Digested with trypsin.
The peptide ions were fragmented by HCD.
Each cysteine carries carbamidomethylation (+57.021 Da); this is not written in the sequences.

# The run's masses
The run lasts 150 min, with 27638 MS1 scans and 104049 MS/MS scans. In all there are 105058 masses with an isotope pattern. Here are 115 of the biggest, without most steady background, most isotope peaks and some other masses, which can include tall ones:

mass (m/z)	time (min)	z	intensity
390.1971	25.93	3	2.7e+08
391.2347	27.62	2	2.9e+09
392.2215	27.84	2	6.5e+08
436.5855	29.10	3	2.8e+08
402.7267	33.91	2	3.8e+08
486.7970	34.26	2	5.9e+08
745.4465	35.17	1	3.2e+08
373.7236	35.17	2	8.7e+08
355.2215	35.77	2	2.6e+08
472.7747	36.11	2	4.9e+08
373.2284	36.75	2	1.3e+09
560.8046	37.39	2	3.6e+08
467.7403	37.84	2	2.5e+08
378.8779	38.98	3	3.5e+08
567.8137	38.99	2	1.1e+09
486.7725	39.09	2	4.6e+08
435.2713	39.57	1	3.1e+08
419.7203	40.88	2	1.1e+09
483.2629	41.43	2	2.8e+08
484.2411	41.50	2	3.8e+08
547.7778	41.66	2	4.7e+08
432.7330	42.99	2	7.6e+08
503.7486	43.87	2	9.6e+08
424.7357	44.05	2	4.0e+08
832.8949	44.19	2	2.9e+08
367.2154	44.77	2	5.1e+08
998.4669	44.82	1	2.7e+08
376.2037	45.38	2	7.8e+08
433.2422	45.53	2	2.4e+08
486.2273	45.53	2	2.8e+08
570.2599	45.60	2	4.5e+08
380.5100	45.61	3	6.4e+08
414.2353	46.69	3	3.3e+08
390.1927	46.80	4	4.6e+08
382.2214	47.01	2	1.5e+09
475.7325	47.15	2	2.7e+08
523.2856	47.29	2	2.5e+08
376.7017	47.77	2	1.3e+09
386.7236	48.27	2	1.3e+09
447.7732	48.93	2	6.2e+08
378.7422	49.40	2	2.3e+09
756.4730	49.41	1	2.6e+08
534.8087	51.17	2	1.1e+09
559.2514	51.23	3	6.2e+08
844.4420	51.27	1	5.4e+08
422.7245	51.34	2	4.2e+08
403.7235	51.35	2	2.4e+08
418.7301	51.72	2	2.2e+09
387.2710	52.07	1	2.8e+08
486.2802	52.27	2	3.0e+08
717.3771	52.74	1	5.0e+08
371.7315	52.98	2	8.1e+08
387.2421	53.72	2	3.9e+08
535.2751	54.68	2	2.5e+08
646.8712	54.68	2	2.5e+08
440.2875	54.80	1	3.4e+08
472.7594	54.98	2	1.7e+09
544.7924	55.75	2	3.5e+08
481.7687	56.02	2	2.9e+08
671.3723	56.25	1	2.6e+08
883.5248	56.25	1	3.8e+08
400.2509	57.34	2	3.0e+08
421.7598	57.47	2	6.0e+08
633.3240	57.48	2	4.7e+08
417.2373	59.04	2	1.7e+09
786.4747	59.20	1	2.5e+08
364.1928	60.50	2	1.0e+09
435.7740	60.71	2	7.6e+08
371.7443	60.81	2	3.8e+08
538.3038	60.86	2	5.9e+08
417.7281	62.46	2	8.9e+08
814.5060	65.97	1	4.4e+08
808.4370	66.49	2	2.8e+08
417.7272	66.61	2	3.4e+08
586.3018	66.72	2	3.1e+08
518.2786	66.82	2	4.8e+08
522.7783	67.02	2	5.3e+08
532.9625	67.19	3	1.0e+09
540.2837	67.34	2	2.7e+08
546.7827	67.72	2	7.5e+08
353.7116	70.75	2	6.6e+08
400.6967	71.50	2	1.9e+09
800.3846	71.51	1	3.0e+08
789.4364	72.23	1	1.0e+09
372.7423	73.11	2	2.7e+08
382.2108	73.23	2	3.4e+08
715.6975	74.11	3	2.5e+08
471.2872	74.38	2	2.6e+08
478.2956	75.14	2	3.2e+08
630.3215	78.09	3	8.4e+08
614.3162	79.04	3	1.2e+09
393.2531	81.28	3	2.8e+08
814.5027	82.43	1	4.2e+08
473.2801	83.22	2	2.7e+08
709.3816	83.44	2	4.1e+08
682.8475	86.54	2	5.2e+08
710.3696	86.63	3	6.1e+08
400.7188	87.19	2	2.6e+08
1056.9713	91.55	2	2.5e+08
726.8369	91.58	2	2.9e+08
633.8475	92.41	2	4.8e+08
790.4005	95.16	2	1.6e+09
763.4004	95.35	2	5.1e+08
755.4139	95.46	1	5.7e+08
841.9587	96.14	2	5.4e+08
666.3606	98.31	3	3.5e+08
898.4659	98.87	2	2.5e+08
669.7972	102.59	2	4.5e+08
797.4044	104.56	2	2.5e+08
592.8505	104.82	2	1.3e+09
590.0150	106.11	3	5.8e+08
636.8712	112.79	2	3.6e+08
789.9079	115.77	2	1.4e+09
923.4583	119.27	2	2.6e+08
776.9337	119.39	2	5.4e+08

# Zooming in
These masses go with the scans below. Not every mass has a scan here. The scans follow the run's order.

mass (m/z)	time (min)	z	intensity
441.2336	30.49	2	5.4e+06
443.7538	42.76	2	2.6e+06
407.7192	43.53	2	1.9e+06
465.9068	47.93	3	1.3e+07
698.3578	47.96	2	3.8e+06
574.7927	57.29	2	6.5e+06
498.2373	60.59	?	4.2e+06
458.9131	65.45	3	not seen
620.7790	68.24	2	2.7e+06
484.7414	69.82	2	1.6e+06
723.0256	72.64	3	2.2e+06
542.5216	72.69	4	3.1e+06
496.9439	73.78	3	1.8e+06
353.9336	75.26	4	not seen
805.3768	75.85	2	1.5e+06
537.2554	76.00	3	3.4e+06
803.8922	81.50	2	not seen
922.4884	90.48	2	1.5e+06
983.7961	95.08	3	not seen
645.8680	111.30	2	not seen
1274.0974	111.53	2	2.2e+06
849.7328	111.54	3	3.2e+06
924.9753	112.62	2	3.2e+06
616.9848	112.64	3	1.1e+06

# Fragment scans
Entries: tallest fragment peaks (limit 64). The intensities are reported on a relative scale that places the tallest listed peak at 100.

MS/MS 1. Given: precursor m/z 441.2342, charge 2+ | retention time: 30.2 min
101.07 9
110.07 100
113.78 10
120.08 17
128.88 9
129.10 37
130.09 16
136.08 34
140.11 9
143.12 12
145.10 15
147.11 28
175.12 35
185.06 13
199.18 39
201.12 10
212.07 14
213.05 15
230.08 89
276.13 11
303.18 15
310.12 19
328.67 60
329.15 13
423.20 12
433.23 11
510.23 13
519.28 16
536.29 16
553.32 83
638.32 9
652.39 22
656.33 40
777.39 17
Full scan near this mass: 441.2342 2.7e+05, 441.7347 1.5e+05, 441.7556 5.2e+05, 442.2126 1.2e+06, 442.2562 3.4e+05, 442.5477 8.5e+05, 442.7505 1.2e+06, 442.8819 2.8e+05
Sequence: DNVLHQR (confidence 90%)
Marked peaks:
| m/z | ion |
|---|---|
| 101.07 | Q immonium |
| 110.07 | H immonium |
| 175.12 | y1 |
| 212.07 | b2-H2O |
| 213.05 | b2-NH3 |
| 230.08 | b2 |
| 303.18 | y2 |
| 329.15 | b3 |
| 553.32 | y4 |
| 652.39 | y5 |

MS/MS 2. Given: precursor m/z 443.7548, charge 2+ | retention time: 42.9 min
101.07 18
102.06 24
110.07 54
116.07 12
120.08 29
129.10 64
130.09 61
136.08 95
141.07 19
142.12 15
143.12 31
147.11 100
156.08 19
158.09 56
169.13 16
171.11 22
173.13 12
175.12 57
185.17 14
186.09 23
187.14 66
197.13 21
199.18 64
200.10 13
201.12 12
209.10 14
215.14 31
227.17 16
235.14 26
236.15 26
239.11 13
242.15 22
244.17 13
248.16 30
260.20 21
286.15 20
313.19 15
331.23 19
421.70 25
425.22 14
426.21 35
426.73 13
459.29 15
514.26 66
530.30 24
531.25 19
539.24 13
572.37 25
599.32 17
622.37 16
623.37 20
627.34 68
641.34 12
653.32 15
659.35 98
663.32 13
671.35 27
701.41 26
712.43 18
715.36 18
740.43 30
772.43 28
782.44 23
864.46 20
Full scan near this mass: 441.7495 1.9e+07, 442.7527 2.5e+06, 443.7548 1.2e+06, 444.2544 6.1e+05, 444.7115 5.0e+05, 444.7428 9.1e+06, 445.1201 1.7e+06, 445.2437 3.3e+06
Sequence: NAEIQAIK (confidence 99%)
Marked peaks:
| m/z | ion |
|---|---|
| 101.07 | Q immonium |
| 102.06 | E immonium |
| 129.10 | y1-H2O |
| 130.09 | y1-NH3 |
| 147.11 | y1 |
| 158.09 | a2 |
| 186.09 | b2 |
| 260.20 | y2 |
| 331.23 | y3 |
| 459.29 | y4 |
| 539.24 | b5-NH3 |
| 572.37 | y5 |
| 701.41 | y6 |

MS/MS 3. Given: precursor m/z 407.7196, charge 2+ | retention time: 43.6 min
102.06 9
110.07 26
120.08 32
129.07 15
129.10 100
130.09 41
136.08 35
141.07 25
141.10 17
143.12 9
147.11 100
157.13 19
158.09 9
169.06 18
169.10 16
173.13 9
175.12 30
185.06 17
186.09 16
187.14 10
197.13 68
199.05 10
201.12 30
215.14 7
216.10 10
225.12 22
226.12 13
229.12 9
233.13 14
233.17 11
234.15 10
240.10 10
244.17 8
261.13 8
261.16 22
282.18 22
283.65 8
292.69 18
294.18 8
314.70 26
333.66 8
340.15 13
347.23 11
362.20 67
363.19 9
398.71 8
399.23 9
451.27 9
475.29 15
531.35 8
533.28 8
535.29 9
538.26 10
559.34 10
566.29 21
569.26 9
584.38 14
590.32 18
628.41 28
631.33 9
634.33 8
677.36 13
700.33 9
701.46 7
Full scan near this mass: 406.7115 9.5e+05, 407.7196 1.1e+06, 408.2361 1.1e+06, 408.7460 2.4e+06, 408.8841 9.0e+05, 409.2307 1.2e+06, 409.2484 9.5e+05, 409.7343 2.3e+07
Sequence: [Gln->pyro-Glu]-QIDQLSK (confidence 98%)
Marked peaks:
| m/z | ion |
|---|---|
| 129.10 | y1-H2O |
| 130.09 | y1-NH3 |
| 147.11 | y1 |
| 197.13 | a2 |
| 225.12 | b2 |
| 234.15 | y2 |
| 340.15 | b3 |
| 347.23 | y3 |
| 475.29 | y4 |
| 590.32 | y5 |

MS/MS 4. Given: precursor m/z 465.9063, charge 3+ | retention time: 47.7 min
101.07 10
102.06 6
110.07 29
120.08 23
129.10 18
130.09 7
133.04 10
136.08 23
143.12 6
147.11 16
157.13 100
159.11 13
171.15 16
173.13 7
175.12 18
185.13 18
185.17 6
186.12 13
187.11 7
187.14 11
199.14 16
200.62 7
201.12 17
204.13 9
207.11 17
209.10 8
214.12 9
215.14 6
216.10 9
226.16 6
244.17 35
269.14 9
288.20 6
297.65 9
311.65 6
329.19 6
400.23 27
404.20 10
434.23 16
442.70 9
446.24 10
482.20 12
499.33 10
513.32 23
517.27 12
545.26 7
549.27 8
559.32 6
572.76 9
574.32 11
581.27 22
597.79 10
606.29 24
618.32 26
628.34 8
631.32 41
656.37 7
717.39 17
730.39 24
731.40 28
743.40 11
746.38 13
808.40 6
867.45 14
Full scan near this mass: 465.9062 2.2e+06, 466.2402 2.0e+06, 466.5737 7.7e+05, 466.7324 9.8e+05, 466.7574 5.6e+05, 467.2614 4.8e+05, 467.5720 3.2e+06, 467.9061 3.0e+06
Sequence: AINTEHVGGLCPK (confidence 99%)
Marked peaks:
| m/z | ion |
|---|---|
| 102.06 | E immonium |
| 110.07 | H immonium |
| 129.10 | y1-H2O |
| 130.09 | y1-NH3 |
| 133.04 | C(cam) immonium |
| 147.11 | y1 |
| 157.13 | a2 |
| 185.13 | b2 |
| 214.12 | internal VGG |
| 226.16 | y2-H2O |
| 244.17 | y2 |
| 404.20 | y3 |
| 434.23 | y8²⁺ |
| 482.20 | internal NTEH |
| 517.27 | y4 |
| 549.27 | y10²⁺ |
| 597.79 | y11-NH3²⁺ |
| 606.29 | y11²⁺ |
| 631.32 | y6 |
| 730.39 | y7 |
| 867.45 | y8 |

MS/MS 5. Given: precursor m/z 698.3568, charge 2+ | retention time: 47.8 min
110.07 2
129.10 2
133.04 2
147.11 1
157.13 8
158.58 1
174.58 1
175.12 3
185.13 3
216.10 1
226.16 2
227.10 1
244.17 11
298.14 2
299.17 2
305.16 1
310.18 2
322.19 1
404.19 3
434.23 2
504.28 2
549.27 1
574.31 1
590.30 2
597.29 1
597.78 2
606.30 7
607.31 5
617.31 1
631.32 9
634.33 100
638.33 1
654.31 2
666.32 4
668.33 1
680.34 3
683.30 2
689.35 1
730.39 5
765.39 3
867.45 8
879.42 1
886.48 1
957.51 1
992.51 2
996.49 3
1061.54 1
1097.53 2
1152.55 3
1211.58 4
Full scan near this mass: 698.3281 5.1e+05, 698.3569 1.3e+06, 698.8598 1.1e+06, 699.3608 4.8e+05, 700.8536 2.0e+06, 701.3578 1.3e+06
Same neutral mass as scan 4, in a different charge state and at about the same time. Shared peaks include scan 4's y2, y3, y6, y7, y8, y8²⁺, y10²⁺ and y11²⁺.
Sequence: AINTEHVGGLCPK (confidence 99%)
Marked peaks:
| m/z | ion |
|---|---|
| 110.07 | H immonium |
| 129.10 | y1-H2O |
| 133.04 | C(cam) immonium |
| 147.11 | y1 |
| 157.13 | a2 |
| 185.13 | b2 |
| 226.16 | y2-H2O |
| 244.17 | y2 |
| 299.17 | b3 |
| 404.19 | y3 |
| 434.23 | y8²⁺ |
| 549.27 | y10²⁺ |
| 574.31 | y5 |
| 597.29 | y11-H2O²⁺ |
| 597.78 | y11-NH3²⁺ |
| 606.30 | y11²⁺ |
| 631.32 | y6 |
| 638.33 | a6 |
| 666.32 | b6 |
| 689.35 | p-H2O²⁺ |
| 730.39 | y7 |
| 765.39 | b7 |
| 867.45 | y8 |
| 879.42 | b9 |
| 992.51 | b10 |
| 996.49 | y9 |
| 1097.53 | y10 |
| 1152.55 | b11 |
| 1211.58 | y11 |

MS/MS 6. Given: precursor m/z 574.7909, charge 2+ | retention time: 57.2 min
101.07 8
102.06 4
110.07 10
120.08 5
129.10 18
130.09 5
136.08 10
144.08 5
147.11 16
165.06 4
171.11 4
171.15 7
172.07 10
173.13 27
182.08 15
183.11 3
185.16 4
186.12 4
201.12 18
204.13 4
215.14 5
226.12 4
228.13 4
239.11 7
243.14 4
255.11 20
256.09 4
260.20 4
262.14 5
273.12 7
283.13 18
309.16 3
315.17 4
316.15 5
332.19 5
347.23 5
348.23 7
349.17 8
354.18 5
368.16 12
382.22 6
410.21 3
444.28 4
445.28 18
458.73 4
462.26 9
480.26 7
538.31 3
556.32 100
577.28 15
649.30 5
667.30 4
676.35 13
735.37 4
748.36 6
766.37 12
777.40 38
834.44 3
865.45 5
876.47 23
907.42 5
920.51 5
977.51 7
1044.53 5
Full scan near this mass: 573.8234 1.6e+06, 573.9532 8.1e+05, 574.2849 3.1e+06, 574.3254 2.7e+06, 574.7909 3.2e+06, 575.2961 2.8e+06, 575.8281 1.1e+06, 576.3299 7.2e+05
Sequence: NGTVTVDLSDK (confidence 99%)
Marked peaks:
| m/z | ion |
|---|---|
| 129.10 | y1-H2O |
| 130.09 | y1-NH3 |
| 144.08 | a2 |
| 147.11 | y1 |
| 172.07 | b2 |
| 255.11 | b3-H2O |
| 256.09 | b3-NH3 |
| 262.14 | y2 |
| 273.12 | b3 |
| 316.15 | internal TVD |
| 349.17 | y3 |
| 354.18 | b4-H2O |
| 462.26 | y4 |
| 480.26 | y9-H2O²⁺ |
| 577.28 | y5 |
| 676.35 | y6 |
| 777.40 | y7 |
| 876.47 | y8 |
| 977.51 | y9 |

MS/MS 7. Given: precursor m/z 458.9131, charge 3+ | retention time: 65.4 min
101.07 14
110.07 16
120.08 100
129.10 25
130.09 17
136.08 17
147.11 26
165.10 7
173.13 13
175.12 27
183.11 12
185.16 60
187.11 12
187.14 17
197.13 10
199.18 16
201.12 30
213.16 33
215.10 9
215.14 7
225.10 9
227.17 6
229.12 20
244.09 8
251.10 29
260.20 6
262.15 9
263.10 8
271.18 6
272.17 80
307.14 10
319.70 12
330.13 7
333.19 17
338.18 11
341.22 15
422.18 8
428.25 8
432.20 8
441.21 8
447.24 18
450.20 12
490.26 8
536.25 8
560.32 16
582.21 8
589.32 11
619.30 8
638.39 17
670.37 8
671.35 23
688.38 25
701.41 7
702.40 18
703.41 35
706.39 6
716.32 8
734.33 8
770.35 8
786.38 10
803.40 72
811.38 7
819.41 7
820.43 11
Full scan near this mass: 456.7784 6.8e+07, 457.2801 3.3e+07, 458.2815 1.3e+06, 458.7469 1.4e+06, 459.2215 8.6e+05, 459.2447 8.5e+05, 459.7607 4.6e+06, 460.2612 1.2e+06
Sequence: ILSHLFQSAACK (confidence 75%)
Marked peaks:
| m/z | ion |
|---|---|
| 101.07 | Q immonium |
| 110.07 | H immonium |
| 120.08 | F immonium |
| 129.10 | y1-H2O |
| 130.09 | y1-NH3 |
| 147.11 | y1 |
| 199.18 | a2 |
| 227.17 | b2 |
| 307.14 | y2 |
| 432.20 | y4-NH3 |
| 536.25 | y5 |
| 811.38 | y7 |

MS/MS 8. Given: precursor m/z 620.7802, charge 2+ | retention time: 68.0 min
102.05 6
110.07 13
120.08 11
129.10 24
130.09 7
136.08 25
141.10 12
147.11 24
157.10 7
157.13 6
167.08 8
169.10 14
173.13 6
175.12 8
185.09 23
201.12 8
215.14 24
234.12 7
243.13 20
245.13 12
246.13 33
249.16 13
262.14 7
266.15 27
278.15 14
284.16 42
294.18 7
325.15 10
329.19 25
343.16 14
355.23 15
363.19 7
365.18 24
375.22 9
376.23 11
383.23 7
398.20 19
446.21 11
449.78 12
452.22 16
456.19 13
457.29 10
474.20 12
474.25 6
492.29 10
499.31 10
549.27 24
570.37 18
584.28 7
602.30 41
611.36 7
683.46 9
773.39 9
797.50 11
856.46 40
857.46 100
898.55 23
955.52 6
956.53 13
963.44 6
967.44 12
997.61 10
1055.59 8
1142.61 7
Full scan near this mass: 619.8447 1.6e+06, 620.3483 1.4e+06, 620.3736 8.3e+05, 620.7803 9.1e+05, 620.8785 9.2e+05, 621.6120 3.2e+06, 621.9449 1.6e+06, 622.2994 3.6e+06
Sequence: CLAEDSVGDFK (confidence 85%); else PSFECASSLDK (confidence 5%)
Marked peaks for the leading candidate:
| m/z | ion |
|---|---|
| 102.05 | E immonium |
| 120.08 | F immonium |
| 129.10 | y1-H2O |
| 130.09 | y1-NH3 |
| 147.11 | y1 |
| 246.13 | a2 |
| 294.18 | y2 |
| 446.21 | a4 |
| 456.19 | b4-H2O |
| 474.20 | b4 |
| 967.44 | y9 |
Looks chimeric with: EIVTNILKPGR (2+, m/z 620.38): y1 175.12, b2 243.13, y3 329.19, y4 457.29, y5 570.37, y6 683.46, y7 797.50, y8 898.55, y9 997.61

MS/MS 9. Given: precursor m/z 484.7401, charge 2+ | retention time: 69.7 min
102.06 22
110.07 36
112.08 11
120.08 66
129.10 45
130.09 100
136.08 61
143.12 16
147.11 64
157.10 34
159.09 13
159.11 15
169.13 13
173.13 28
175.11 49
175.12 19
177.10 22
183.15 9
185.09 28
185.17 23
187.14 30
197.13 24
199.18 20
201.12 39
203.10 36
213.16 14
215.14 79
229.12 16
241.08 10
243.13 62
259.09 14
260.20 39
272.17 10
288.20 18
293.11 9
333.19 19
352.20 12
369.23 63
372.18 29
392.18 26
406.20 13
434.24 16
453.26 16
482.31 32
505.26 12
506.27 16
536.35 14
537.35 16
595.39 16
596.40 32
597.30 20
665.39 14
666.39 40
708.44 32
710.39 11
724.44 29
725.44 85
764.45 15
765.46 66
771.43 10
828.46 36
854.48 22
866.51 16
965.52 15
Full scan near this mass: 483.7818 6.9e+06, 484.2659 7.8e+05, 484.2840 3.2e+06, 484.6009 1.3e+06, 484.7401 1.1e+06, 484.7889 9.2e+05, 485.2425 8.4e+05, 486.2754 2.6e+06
Sequence: EELYTWK (confidence 99%)
Marked peaks:
| m/z | ion |
|---|---|
| 102.06 | a1 |
| 129.10 | y1-H2O |
| 130.09 | y1-NH3 |
| 136.08 | Y immonium |
| 147.11 | y1 |
| 159.09 | W immonium |
| 241.08 | b2-H2O |
| 259.09 | b2 |
| 333.19 | y2 |
| 372.18 | b3 |
| 406.20 | internal ELY |
| 434.24 | y3 |
| 597.30 | y4 |
| 710.39 | y5 |

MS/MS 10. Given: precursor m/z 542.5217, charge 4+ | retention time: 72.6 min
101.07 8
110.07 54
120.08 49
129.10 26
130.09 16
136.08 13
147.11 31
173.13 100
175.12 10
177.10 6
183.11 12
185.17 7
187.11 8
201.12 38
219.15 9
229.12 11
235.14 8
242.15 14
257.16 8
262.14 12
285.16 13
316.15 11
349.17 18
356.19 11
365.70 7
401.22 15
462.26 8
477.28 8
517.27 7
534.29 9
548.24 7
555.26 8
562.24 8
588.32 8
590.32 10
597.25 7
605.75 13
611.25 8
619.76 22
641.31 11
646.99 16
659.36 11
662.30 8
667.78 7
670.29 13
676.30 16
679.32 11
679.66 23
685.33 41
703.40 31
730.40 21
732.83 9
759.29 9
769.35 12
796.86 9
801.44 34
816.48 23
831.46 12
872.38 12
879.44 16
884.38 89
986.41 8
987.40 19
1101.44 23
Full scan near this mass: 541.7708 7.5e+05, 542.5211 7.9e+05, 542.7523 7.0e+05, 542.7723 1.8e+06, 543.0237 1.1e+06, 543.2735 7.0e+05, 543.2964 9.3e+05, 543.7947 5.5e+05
Sequence: LDNEREDLDNHLIQISDK (confidence 99%)
Marked peaks:
| m/z | ion |
|---|---|
| 101.07 | Q immonium |
| 110.07 | H immonium |
| 129.10 | y1-H2O |
| 130.09 | y1-NH3 |
| 147.11 | y1 |
| 201.12 | a2 |
| 229.12 | b2 |
| 262.14 | y2 |
| 316.15 | internal ISD |
| 349.17 | y3 |
| 462.26 | y4 |
| 477.28 | y8²⁺ |
| 534.29 | y9²⁺ |
| 590.32 | y5 |
| 646.99 | y16³⁺ |
| 667.78 | b11-NH3²⁺ |
| 676.30 | b11²⁺ |
| 685.33 | y17³⁺ |
| 703.40 | y6 |
| 732.83 | b12²⁺ |
| 816.48 | y7 |
| 872.38 | b7 |

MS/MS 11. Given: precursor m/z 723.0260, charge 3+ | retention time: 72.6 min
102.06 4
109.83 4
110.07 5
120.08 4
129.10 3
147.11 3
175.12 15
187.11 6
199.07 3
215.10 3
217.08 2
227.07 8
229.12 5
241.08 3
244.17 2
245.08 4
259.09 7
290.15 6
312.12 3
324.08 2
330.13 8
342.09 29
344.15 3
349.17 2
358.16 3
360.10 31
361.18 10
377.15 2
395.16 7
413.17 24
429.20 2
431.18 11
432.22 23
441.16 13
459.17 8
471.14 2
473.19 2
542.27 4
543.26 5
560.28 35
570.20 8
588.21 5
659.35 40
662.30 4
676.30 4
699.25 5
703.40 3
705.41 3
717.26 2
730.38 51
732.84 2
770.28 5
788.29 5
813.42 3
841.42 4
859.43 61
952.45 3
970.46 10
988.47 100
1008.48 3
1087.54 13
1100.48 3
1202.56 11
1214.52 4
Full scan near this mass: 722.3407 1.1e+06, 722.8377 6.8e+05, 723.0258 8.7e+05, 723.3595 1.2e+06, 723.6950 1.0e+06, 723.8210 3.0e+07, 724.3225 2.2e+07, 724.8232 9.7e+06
The same neutral mass as scan 10, in a different charge state and at about the same time. Recurring here: that scan's b2, b11²⁺, b12²⁺, y1, y3 and y6.
Sequence: LDNEREDLDNHLIQISDK (confidence 90%)
Marked peaks:
| m/z | ion |
|---|---|
| 102.06 | E immonium |
| 110.07 | H immonium |
| 129.10 | y1-H2O |
| 147.11 | y1 |
| 229.12 | b2 |
| 349.17 | y3 |
| 676.30 | b11²⁺ |
| 703.40 | y6 |
| 732.84 | b12²⁺ |
| 1100.48 | b9 |
| 1214.52 | b10 |
Looks chimeric with: EDDVEEAVQAADR (2+, m/z 723.82): y1 175.12, b2 245.08, y2 290.15, b3 360.10, y3 361.18, y4 432.22, b4 459.17, y5 560.28, b5 588.21, y6 659.35, b6 717.26, y7 730.38, b7 788.29, y8 859.43, y9 988.47, y10 1087.54, y11 1202.56

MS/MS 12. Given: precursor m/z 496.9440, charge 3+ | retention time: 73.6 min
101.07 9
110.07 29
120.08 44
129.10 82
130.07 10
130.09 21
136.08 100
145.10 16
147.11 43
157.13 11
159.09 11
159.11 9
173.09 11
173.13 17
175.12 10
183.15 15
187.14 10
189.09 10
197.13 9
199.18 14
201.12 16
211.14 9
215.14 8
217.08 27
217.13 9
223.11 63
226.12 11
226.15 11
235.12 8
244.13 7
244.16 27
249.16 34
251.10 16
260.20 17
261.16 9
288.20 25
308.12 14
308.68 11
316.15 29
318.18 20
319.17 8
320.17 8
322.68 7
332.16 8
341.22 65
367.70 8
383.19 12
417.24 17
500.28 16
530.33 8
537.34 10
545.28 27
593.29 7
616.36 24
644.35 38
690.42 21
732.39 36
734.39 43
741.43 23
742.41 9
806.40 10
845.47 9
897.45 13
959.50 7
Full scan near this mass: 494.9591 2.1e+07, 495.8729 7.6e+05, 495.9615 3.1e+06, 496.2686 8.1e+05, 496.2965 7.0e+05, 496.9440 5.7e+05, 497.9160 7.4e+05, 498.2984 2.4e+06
Sequence: YRPQVLSDIVGNK (confidence 99%)
Marked peaks:
| m/z | ion |
|---|---|
| 101.07 | Q immonium |
| 129.10 | y1-H2O |
| 130.09 | y1-NH3 |
| 136.08 | Y immonium |
| 147.11 | y1 |
| 244.13 | y2-NH3 |
| 261.16 | y2 |
| 316.15 | internal LSD |
| 318.18 | y3 |
| 320.17 | b2 |
| 322.68 | b5²⁺ |
| 341.22 | internal QVL |
| 417.24 | y4 |
| 530.33 | y5 |
| 545.28 | b4 |
| 616.36 | a5 |
| 644.35 | b5 |
| 732.39 | y7 |
| 845.47 | y8 |
| 959.50 | b8 |

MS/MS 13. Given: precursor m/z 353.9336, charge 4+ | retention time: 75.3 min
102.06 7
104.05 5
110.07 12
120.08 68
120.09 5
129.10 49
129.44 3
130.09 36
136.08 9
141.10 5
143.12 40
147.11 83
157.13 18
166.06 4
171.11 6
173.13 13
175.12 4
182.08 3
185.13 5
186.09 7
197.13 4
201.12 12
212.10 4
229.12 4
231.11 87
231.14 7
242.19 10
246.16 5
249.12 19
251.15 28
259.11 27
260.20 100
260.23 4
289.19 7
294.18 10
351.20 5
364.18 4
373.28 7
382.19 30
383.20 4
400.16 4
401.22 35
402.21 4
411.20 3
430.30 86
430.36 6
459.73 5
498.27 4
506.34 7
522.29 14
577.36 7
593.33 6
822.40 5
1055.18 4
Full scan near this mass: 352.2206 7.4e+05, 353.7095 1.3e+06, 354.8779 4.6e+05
Sequence: LHMLPADHFGFK (confidence 99%)
Marked peaks:
| m/z | ion |
|---|---|
| 104.05 | M immonium |
| 110.07 | H immonium |
| 120.08 | F immonium |
| 129.10 | y1-H2O |
| 130.09 | y1-NH3 |
| 147.11 | y1 |
| 251.15 | b2 |
| 294.18 | y2 |
| 351.20 | y3 |
| 364.18 | b3-H2O |
| 382.19 | b3 |
| 400.16 | internal DHF |
| 411.20 | y7²⁺ |
| 459.73 | y8²⁺ |
| 498.27 | y4 |

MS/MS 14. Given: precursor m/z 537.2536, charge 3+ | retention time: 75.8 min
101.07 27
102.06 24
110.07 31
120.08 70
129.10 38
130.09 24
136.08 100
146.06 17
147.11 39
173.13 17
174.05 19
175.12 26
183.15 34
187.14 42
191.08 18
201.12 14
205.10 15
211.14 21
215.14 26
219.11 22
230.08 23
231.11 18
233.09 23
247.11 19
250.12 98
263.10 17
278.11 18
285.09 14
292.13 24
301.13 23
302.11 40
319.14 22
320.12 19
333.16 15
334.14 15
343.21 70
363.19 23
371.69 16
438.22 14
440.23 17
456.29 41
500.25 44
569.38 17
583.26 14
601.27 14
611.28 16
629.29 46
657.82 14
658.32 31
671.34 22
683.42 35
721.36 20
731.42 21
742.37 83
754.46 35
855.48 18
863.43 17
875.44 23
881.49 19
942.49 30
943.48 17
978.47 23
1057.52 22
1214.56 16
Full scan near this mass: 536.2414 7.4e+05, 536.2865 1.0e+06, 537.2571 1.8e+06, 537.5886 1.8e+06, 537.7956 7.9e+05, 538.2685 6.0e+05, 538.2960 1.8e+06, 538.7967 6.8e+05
Sequence: NYQFDSIIEHSEK (confidence 99%)
Marked peaks:
| m/z | ion |
|---|---|
| 101.07 | Q immonium |
| 102.06 | E immonium |
| 110.07 | H immonium |
| 120.08 | F immonium |
| 129.10 | y1-H2O |
| 130.09 | y1-NH3 |
| 136.08 | Y immonium |
| 147.11 | y1 |
| 250.12 | a2 |
| 278.11 | b2 |
| 363.19 | y3 |
| 371.69 | y6²⁺ |
| 500.25 | y4 |
| 611.28 | y5-H2O |
| 629.29 | y5 |
| 657.82 | y11-H2O²⁺ |
| 658.32 | y11-NH3²⁺ |
| 742.37 | y6 |
| 942.49 | y8 |
| 1057.52 | y9 |

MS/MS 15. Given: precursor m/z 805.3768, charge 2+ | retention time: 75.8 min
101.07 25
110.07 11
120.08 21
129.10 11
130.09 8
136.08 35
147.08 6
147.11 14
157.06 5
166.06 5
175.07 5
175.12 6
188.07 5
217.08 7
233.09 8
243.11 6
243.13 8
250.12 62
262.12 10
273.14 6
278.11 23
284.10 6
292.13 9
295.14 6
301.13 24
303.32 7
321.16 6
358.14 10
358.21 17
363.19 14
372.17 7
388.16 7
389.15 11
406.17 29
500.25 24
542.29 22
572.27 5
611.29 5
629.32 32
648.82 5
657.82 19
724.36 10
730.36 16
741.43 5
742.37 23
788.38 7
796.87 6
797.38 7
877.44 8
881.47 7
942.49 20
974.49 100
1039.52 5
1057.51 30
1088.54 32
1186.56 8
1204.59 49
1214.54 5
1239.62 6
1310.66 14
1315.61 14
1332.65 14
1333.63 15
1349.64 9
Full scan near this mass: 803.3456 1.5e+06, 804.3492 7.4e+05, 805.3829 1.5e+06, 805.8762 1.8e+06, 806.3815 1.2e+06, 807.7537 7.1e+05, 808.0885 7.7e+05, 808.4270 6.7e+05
The same neutral mass as scan 14, in a different charge state and at about the same time. Shared peaks include that scan's b2, y1, y3, y4, y6, y8 and y9.
Sequence: NYQFDSIIEHSEK (confidence 99%)
Marked peaks:
| m/z | ion |
|---|---|
| 101.07 | Q immonium |
| 110.07 | H immonium |
| 120.08 | F immonium |
| 129.10 | y1-H2O |
| 130.09 | y1-NH3 |
| 136.08 | Y immonium |
| 147.11 | y1 |
| 217.08 | internal SE |
| 243.13 | internal IE |
| 250.12 | a2 |
| 278.11 | b2 |
| 292.13 | internal YQ |
| 363.19 | y3 |
| 388.16 | b3-H2O |
| 389.15 | b3-NH3 |
| 406.17 | b3 |
| 500.25 | y4 |
| 657.82 | y11-H2O²⁺ |
| 724.36 | y6-H2O |
| 742.37 | y6 |
| 796.87 | p-NH3²⁺ |
| 797.38 | p-NH3²⁺ isotope |
| 942.49 | y8 |
| 1039.52 | y9-H2O |
| 1057.51 | y9 |
| 1186.56 | y10-H2O |
| 1204.59 | y10 |
| 1315.61 | y11-NH3 |
| 1332.65 | y11 |

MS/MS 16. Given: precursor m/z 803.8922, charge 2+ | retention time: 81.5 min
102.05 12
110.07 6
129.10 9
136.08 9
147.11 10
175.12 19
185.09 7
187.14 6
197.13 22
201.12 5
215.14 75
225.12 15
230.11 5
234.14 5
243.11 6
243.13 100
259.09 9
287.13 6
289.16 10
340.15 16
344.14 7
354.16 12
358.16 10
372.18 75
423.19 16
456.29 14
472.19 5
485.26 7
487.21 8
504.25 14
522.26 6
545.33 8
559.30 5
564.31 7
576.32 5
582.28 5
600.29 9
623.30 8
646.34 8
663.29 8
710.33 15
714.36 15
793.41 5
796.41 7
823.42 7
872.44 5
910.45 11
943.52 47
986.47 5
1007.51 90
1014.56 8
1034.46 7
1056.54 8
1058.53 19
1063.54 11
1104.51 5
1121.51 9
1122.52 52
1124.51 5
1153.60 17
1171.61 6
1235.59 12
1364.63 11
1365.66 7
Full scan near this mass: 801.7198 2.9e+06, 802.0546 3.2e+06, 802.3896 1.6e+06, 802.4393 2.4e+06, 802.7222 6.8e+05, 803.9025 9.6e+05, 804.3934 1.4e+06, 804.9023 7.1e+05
Sequence: LEEIDPSLSTVM[Oxidation]EK (confidence 90%)
Marked peaks:
| m/z | ion |
|---|---|
| 102.05 | E immonium |
| 129.10 | y1-H2O |
| 147.11 | y1 |
| 185.09 | internal PS |
| 201.12 | internal SL |
| 215.14 | a2 |
| 225.12 | b2-H2O |
| 243.13 | b2 |
| 259.09 | internal EE |
| 354.16 | b3-H2O |
| 372.18 | b3 |
| 423.19 | y3 |
| 485.26 | b4 |
| 487.21 | internal EEID |
| 504.25 | y9²⁺ |
| 522.26 | y4 |
| 582.28 | b5-H2O |
| 600.29 | b5 |
| 623.30 | y5 |
| 646.34 | y6-CH4SO |
| 710.33 | y6 |
| 823.42 | y7 |
| 910.45 | y8 |
| 1007.51 | y9 |
| 1058.53 | y10-CH4SO |
| 1104.51 | y10-H2O |
| 1122.52 | y10 |

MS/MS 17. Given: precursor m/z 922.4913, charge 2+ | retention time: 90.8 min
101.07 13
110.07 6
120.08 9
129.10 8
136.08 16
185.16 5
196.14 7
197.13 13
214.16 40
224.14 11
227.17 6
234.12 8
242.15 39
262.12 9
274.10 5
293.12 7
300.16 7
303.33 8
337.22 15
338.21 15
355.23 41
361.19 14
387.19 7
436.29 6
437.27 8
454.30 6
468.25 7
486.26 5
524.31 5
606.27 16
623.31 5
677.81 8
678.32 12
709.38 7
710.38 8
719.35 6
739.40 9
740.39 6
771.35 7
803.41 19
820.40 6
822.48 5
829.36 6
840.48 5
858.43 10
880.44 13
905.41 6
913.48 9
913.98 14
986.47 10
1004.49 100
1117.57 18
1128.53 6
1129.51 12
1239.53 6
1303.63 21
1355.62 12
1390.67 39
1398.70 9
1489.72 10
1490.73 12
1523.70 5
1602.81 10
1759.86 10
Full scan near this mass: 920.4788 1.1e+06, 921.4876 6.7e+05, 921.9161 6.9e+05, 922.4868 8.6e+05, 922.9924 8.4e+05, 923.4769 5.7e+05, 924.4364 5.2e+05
Sequence: QILVSGEIPSTLNEESK (confidence 99%)
Marked peaks:
| m/z | ion |
|---|---|
| 101.07 | a1 |
| 129.10 | y1-H2O |
| 214.16 | a2 |
| 224.14 | b2-H2O |
| 227.17 | internal IL |
| 242.15 | b2 |
| 274.10 | internal SGE |
| 337.22 | b3-H2O |
| 338.21 | b3-NH3 |
| 355.23 | b3 |
| 387.19 | internal SGEI |
| 436.29 | b4-H2O |
| 437.27 | b4-NH3 |
| 454.30 | b4 |
| 524.31 | b5-NH3 |
| 606.27 | y5 |
| 709.38 | b7-H2O |
| 710.38 | b7-NH3 |
| 719.35 | y6 |
| 820.40 | y7 |
| 822.48 | b8-H2O |
| 840.48 | b8 |
| 913.48 | p-H2O²⁺ |
| 913.98 | p-NH3²⁺ |
| 986.47 | y9-H2O |
| 1004.49 | y9 |
| 1117.57 | y10 |
| 1303.63 | y12 |
| 1390.67 | y13 |
| 1489.72 | y14 |
| 1490.73 | y14 isotope |
| 1602.81 | y15 |

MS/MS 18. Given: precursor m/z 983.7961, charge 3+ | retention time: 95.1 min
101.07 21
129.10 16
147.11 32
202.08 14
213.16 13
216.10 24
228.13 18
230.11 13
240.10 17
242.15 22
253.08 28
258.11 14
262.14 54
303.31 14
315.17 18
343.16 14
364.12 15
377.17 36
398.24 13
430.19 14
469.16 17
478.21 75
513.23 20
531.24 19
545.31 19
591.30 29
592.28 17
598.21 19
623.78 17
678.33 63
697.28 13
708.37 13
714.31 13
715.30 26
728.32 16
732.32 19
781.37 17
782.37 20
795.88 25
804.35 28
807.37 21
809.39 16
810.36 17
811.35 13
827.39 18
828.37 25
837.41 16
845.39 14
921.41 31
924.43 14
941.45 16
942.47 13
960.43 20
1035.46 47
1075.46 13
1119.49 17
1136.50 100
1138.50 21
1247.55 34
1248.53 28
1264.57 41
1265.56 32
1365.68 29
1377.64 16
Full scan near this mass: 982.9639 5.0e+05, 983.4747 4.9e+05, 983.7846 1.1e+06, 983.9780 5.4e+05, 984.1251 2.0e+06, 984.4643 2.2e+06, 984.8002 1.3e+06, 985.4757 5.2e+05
Sequence: SDINTNSLLQEQNDLQTNNESLTDDK (confidence 99%)
Marked peaks:
| m/z | ion |
|---|---|
| 101.07 | Q immonium |
| 129.10 | y1-H2O |
| 147.11 | y1 |
| 202.08 | internal NS |
| 216.10 | internal NT |
| 228.13 | internal IN |
| 230.11 | internal QT |
| 240.10 | internal QE-H2O |
| 242.15 | internal LQ |
| 258.11 | internal QE |
| 262.14 | y2 |
| 315.17 | internal NSL |
| 343.16 | internal DIN |
| 377.17 | y3 |
| 430.19 | b4 |
| 478.21 | y4 |
| 513.23 | b5-H2O |
| 531.24 | b5 |
| 591.30 | y5 |
| 623.78 | y11-H2O²⁺ |
| 678.33 | y6 |
| 714.31 | b7-H2O |
| 715.30 | b7-NH3 |
| 732.32 | b7 |
| 807.37 | y7 |
| 827.39 | b8-H2O |
| 828.37 | b8-NH3 |
| 845.39 | b8 |
| 921.41 | y8 |
| 941.45 | b9-NH3 |
| 1035.46 | y9 |
| 1119.49 | y10-NH3 |
| 1136.50 | y10 |
| 1247.55 | y11-NH3 |
| 1264.57 | y11 |
| 1377.64 | y12 |

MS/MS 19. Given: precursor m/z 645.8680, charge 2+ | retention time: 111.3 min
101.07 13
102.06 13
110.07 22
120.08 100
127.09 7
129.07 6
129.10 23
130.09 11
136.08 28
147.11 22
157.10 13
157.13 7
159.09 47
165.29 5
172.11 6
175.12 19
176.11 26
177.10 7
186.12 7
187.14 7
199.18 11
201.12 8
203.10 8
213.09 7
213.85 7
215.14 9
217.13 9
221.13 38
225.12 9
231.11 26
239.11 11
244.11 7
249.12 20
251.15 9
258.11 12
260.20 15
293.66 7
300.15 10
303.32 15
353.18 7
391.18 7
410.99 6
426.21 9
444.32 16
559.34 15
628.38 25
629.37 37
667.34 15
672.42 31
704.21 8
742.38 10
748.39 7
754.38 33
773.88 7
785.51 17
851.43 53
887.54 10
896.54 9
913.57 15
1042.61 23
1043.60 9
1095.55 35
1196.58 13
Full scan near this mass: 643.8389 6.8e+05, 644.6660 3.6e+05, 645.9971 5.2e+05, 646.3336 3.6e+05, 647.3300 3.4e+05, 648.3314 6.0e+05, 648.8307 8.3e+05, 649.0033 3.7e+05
Sequence: FTEQLIDLALK (confidence 99%)
Marked peaks:
| m/z | ion |
|---|---|
| 101.07 | Q immonium |
| 102.06 | E immonium |
| 120.08 | F immonium |
| 129.10 | y1-H2O |
| 130.09 | y1-NH3 |
| 147.11 | y1 |
| 221.13 | a2 |
| 231.11 | b2-H2O |
| 249.12 | b2 |
| 260.20 | y2 |
| 300.15 | internal DLA |
| 444.32 | y4 |
| 559.34 | y5 |
| 672.42 | y6 |
| 785.51 | y7 |
| 896.54 | y8-NH3 |
| 913.57 | y8 |
| 1042.61 | y9 |

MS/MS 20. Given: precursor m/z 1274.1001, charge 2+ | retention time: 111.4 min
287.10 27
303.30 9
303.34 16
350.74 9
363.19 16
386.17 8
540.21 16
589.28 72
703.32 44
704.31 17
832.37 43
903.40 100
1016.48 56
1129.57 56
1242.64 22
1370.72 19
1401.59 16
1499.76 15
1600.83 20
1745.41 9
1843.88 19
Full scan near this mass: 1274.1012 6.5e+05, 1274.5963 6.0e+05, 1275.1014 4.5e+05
Sequence: DGNVGNFNETEQILLAENPESEK (confidence 99%)
Marked peaks:
| m/z | ion |
|---|---|
| 287.10 | b3 |
| 363.19 | y3 |
| 386.17 | b4 |
| 540.21 | b6-NH3 |
| 589.28 | y5 |
| 703.32 | y6 |
| 704.31 | b7 |
| 832.37 | y7 |
| 903.40 | y8 |
| 1016.48 | y9 |
| 1129.57 | y10 |
| 1242.64 | y11 |
| 1370.72 | y12 |
| 1401.59 | b13-NH3 |
| 1499.76 | y13 |
| 1843.88 | y16 |

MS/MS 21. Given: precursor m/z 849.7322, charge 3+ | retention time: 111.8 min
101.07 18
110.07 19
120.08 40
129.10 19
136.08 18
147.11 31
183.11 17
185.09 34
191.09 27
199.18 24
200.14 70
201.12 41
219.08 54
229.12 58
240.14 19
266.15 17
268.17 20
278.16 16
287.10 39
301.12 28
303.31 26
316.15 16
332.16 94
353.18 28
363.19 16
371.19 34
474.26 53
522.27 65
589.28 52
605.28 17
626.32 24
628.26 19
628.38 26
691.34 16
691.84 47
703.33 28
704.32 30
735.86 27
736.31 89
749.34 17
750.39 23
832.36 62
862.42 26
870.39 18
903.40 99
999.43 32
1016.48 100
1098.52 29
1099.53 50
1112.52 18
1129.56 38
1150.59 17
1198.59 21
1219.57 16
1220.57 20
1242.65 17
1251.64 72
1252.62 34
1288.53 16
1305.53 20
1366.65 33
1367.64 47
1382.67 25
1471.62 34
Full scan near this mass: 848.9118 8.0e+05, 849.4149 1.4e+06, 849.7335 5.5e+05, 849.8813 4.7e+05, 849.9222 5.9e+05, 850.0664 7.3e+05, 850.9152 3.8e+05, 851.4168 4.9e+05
The same neutral mass as scan 20, in a different charge state and at about the same time. The peaks in common include scan 20's y3, y5, y6, y7, y8, y9, y10 and y11.
Sequence: DGNVGNFNETEQILLAENPESEK (confidence 99%)
Marked peaks:
| m/z | ion |
|---|---|
| 101.07 | Q immonium |
| 120.08 | F immonium |
| 129.10 | y1-H2O |
| 147.11 | y1 |
| 287.10 | b3 |
| 353.18 | internal EQI-H2O |
| 363.19 | y3 |
| 371.19 | internal EQI |
| 589.28 | y5 |
| 703.33 | y6 |
| 750.39 | y13²⁺ |
| 832.36 | y7 |
| 903.40 | y8 |
| 1016.48 | y9 |
| 1129.56 | y10 |
| 1242.65 | y11 |
| 1288.53 | b12-NH3 |
| 1305.53 | b12 |

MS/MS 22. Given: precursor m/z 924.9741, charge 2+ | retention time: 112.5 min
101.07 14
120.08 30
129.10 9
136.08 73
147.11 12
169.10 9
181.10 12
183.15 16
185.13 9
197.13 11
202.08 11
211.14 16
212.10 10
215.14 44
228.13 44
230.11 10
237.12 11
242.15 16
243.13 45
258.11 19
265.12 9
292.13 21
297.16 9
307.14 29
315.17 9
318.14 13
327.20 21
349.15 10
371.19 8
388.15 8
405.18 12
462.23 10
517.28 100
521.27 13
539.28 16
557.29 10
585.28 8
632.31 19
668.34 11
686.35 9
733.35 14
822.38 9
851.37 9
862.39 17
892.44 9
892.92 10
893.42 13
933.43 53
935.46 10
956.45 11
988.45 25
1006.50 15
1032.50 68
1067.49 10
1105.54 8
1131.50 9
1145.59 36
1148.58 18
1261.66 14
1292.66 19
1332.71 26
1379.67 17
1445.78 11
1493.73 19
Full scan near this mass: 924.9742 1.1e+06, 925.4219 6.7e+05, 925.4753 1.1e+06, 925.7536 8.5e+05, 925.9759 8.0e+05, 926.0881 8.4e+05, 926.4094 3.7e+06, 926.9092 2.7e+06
Sequence: EIINSFIVAETDPICK (confidence 99%)
Marked peaks:
| m/z | ion |
|---|---|
| 120.08 | F immonium |
| 129.10 | y1-H2O |
| 147.11 | y1 |
| 183.15 | internal PI-CO |
| 202.08 | internal NS |
| 211.14 | internal PI |
| 215.14 | a2 |
| 228.13 | internal IN |
| 243.13 | b2 |
| 297.16 | internal INS-H2O |
| 307.14 | y2 |
| 315.17 | internal INS |
| 349.15 | internal NSF |
| 462.23 | internal INSF |
| 517.28 | y4 |
| 539.28 | b5-H2O |
| 557.29 | b5 |
| 632.31 | y5 |
| 686.35 | b6-H2O |
| 733.35 | y6 |
| 862.39 | y7 |
| 933.43 | y8 |
| 1032.50 | y9 |
| 1145.59 | y10 |
| 1292.66 | y11 |
| 1379.67 | y12 |
| 1493.73 | y13 |

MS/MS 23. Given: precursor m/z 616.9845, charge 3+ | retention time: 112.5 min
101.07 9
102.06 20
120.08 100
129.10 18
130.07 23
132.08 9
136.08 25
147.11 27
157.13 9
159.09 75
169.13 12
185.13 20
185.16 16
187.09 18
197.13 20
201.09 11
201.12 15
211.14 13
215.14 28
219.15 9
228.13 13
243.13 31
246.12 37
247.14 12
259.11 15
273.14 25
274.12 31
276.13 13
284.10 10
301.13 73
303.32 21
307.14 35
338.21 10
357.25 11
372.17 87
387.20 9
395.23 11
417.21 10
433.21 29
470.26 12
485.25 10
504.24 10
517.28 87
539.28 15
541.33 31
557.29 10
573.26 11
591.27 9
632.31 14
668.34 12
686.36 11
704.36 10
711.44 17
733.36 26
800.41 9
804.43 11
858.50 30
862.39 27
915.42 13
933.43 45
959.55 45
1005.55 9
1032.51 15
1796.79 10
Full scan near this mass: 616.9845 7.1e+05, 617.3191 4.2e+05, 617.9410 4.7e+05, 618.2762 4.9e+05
The same neutral mass as scan 22, in a different charge state and at about the same time. Recurring here: scan 22's y1, y2, y4, y5, y6, y7, y8 and y9.
Sequence: EIINSFIVAETDPICK (confidence 99%)
Marked peaks:
| m/z | ion |
|---|---|
| 102.06 | a1 |
| 120.08 | F immonium |
| 129.10 | y1-H2O |
| 147.11 | y1 |
| 215.14 | a2 |
| 243.13 | b2 |
| 307.14 | y2 |
| 338.21 | b3-H2O |
| 470.26 | b4 |
| 517.28 | y4 |
| 539.28 | b5-H2O |
| 557.29 | b5 |
| 632.31 | y5 |
| 686.36 | b6-H2O |
| 704.36 | b6 |
| 733.36 | y6 |
| 800.41 | b7-NH3 |
| 862.39 | y7 |
| 915.42 | y8-H2O |
| 933.43 | y8 |
| 1032.51 | y9 |

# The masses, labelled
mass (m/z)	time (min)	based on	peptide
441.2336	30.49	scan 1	DNVLHQR
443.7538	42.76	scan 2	NAEIQAIK
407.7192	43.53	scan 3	[Gln->pyro-Glu]-QIDQLSK
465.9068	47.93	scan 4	AINTEHVGGLCPK
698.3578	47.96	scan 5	AINTEHVGGLCPK
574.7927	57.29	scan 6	NGTVTVDLSDK
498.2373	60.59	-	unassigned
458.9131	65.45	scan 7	ILSHLFQSAACK (uncertain)
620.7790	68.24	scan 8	CLAEDSVGDFK
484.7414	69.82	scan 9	EELYTWK
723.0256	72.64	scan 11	LDNEREDLDNHLIQISDK
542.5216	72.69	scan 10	LDNEREDLDNHLIQISDK
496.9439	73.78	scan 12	YRPQVLSDIVGNK
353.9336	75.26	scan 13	LHMLPADHFGFK
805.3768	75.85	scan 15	NYQFDSIIEHSEK
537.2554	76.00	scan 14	NYQFDSIIEHSEK
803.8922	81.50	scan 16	LEEIDPSLSTVM[Oxidation]EK
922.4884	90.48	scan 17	QILVSGEIPSTLNEESK
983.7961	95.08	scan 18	SDINTNSLLQEQNDLQTNNESLTDDK
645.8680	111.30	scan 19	FTEQLIDLALK
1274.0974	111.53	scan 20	DGNVGNFNETEQILLAENPESEK
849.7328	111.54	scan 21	DGNVGNFNETEQILLAENPESEK
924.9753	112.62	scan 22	EIINSFIVAETDPICK
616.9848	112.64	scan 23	EIINSFIVAETDPICK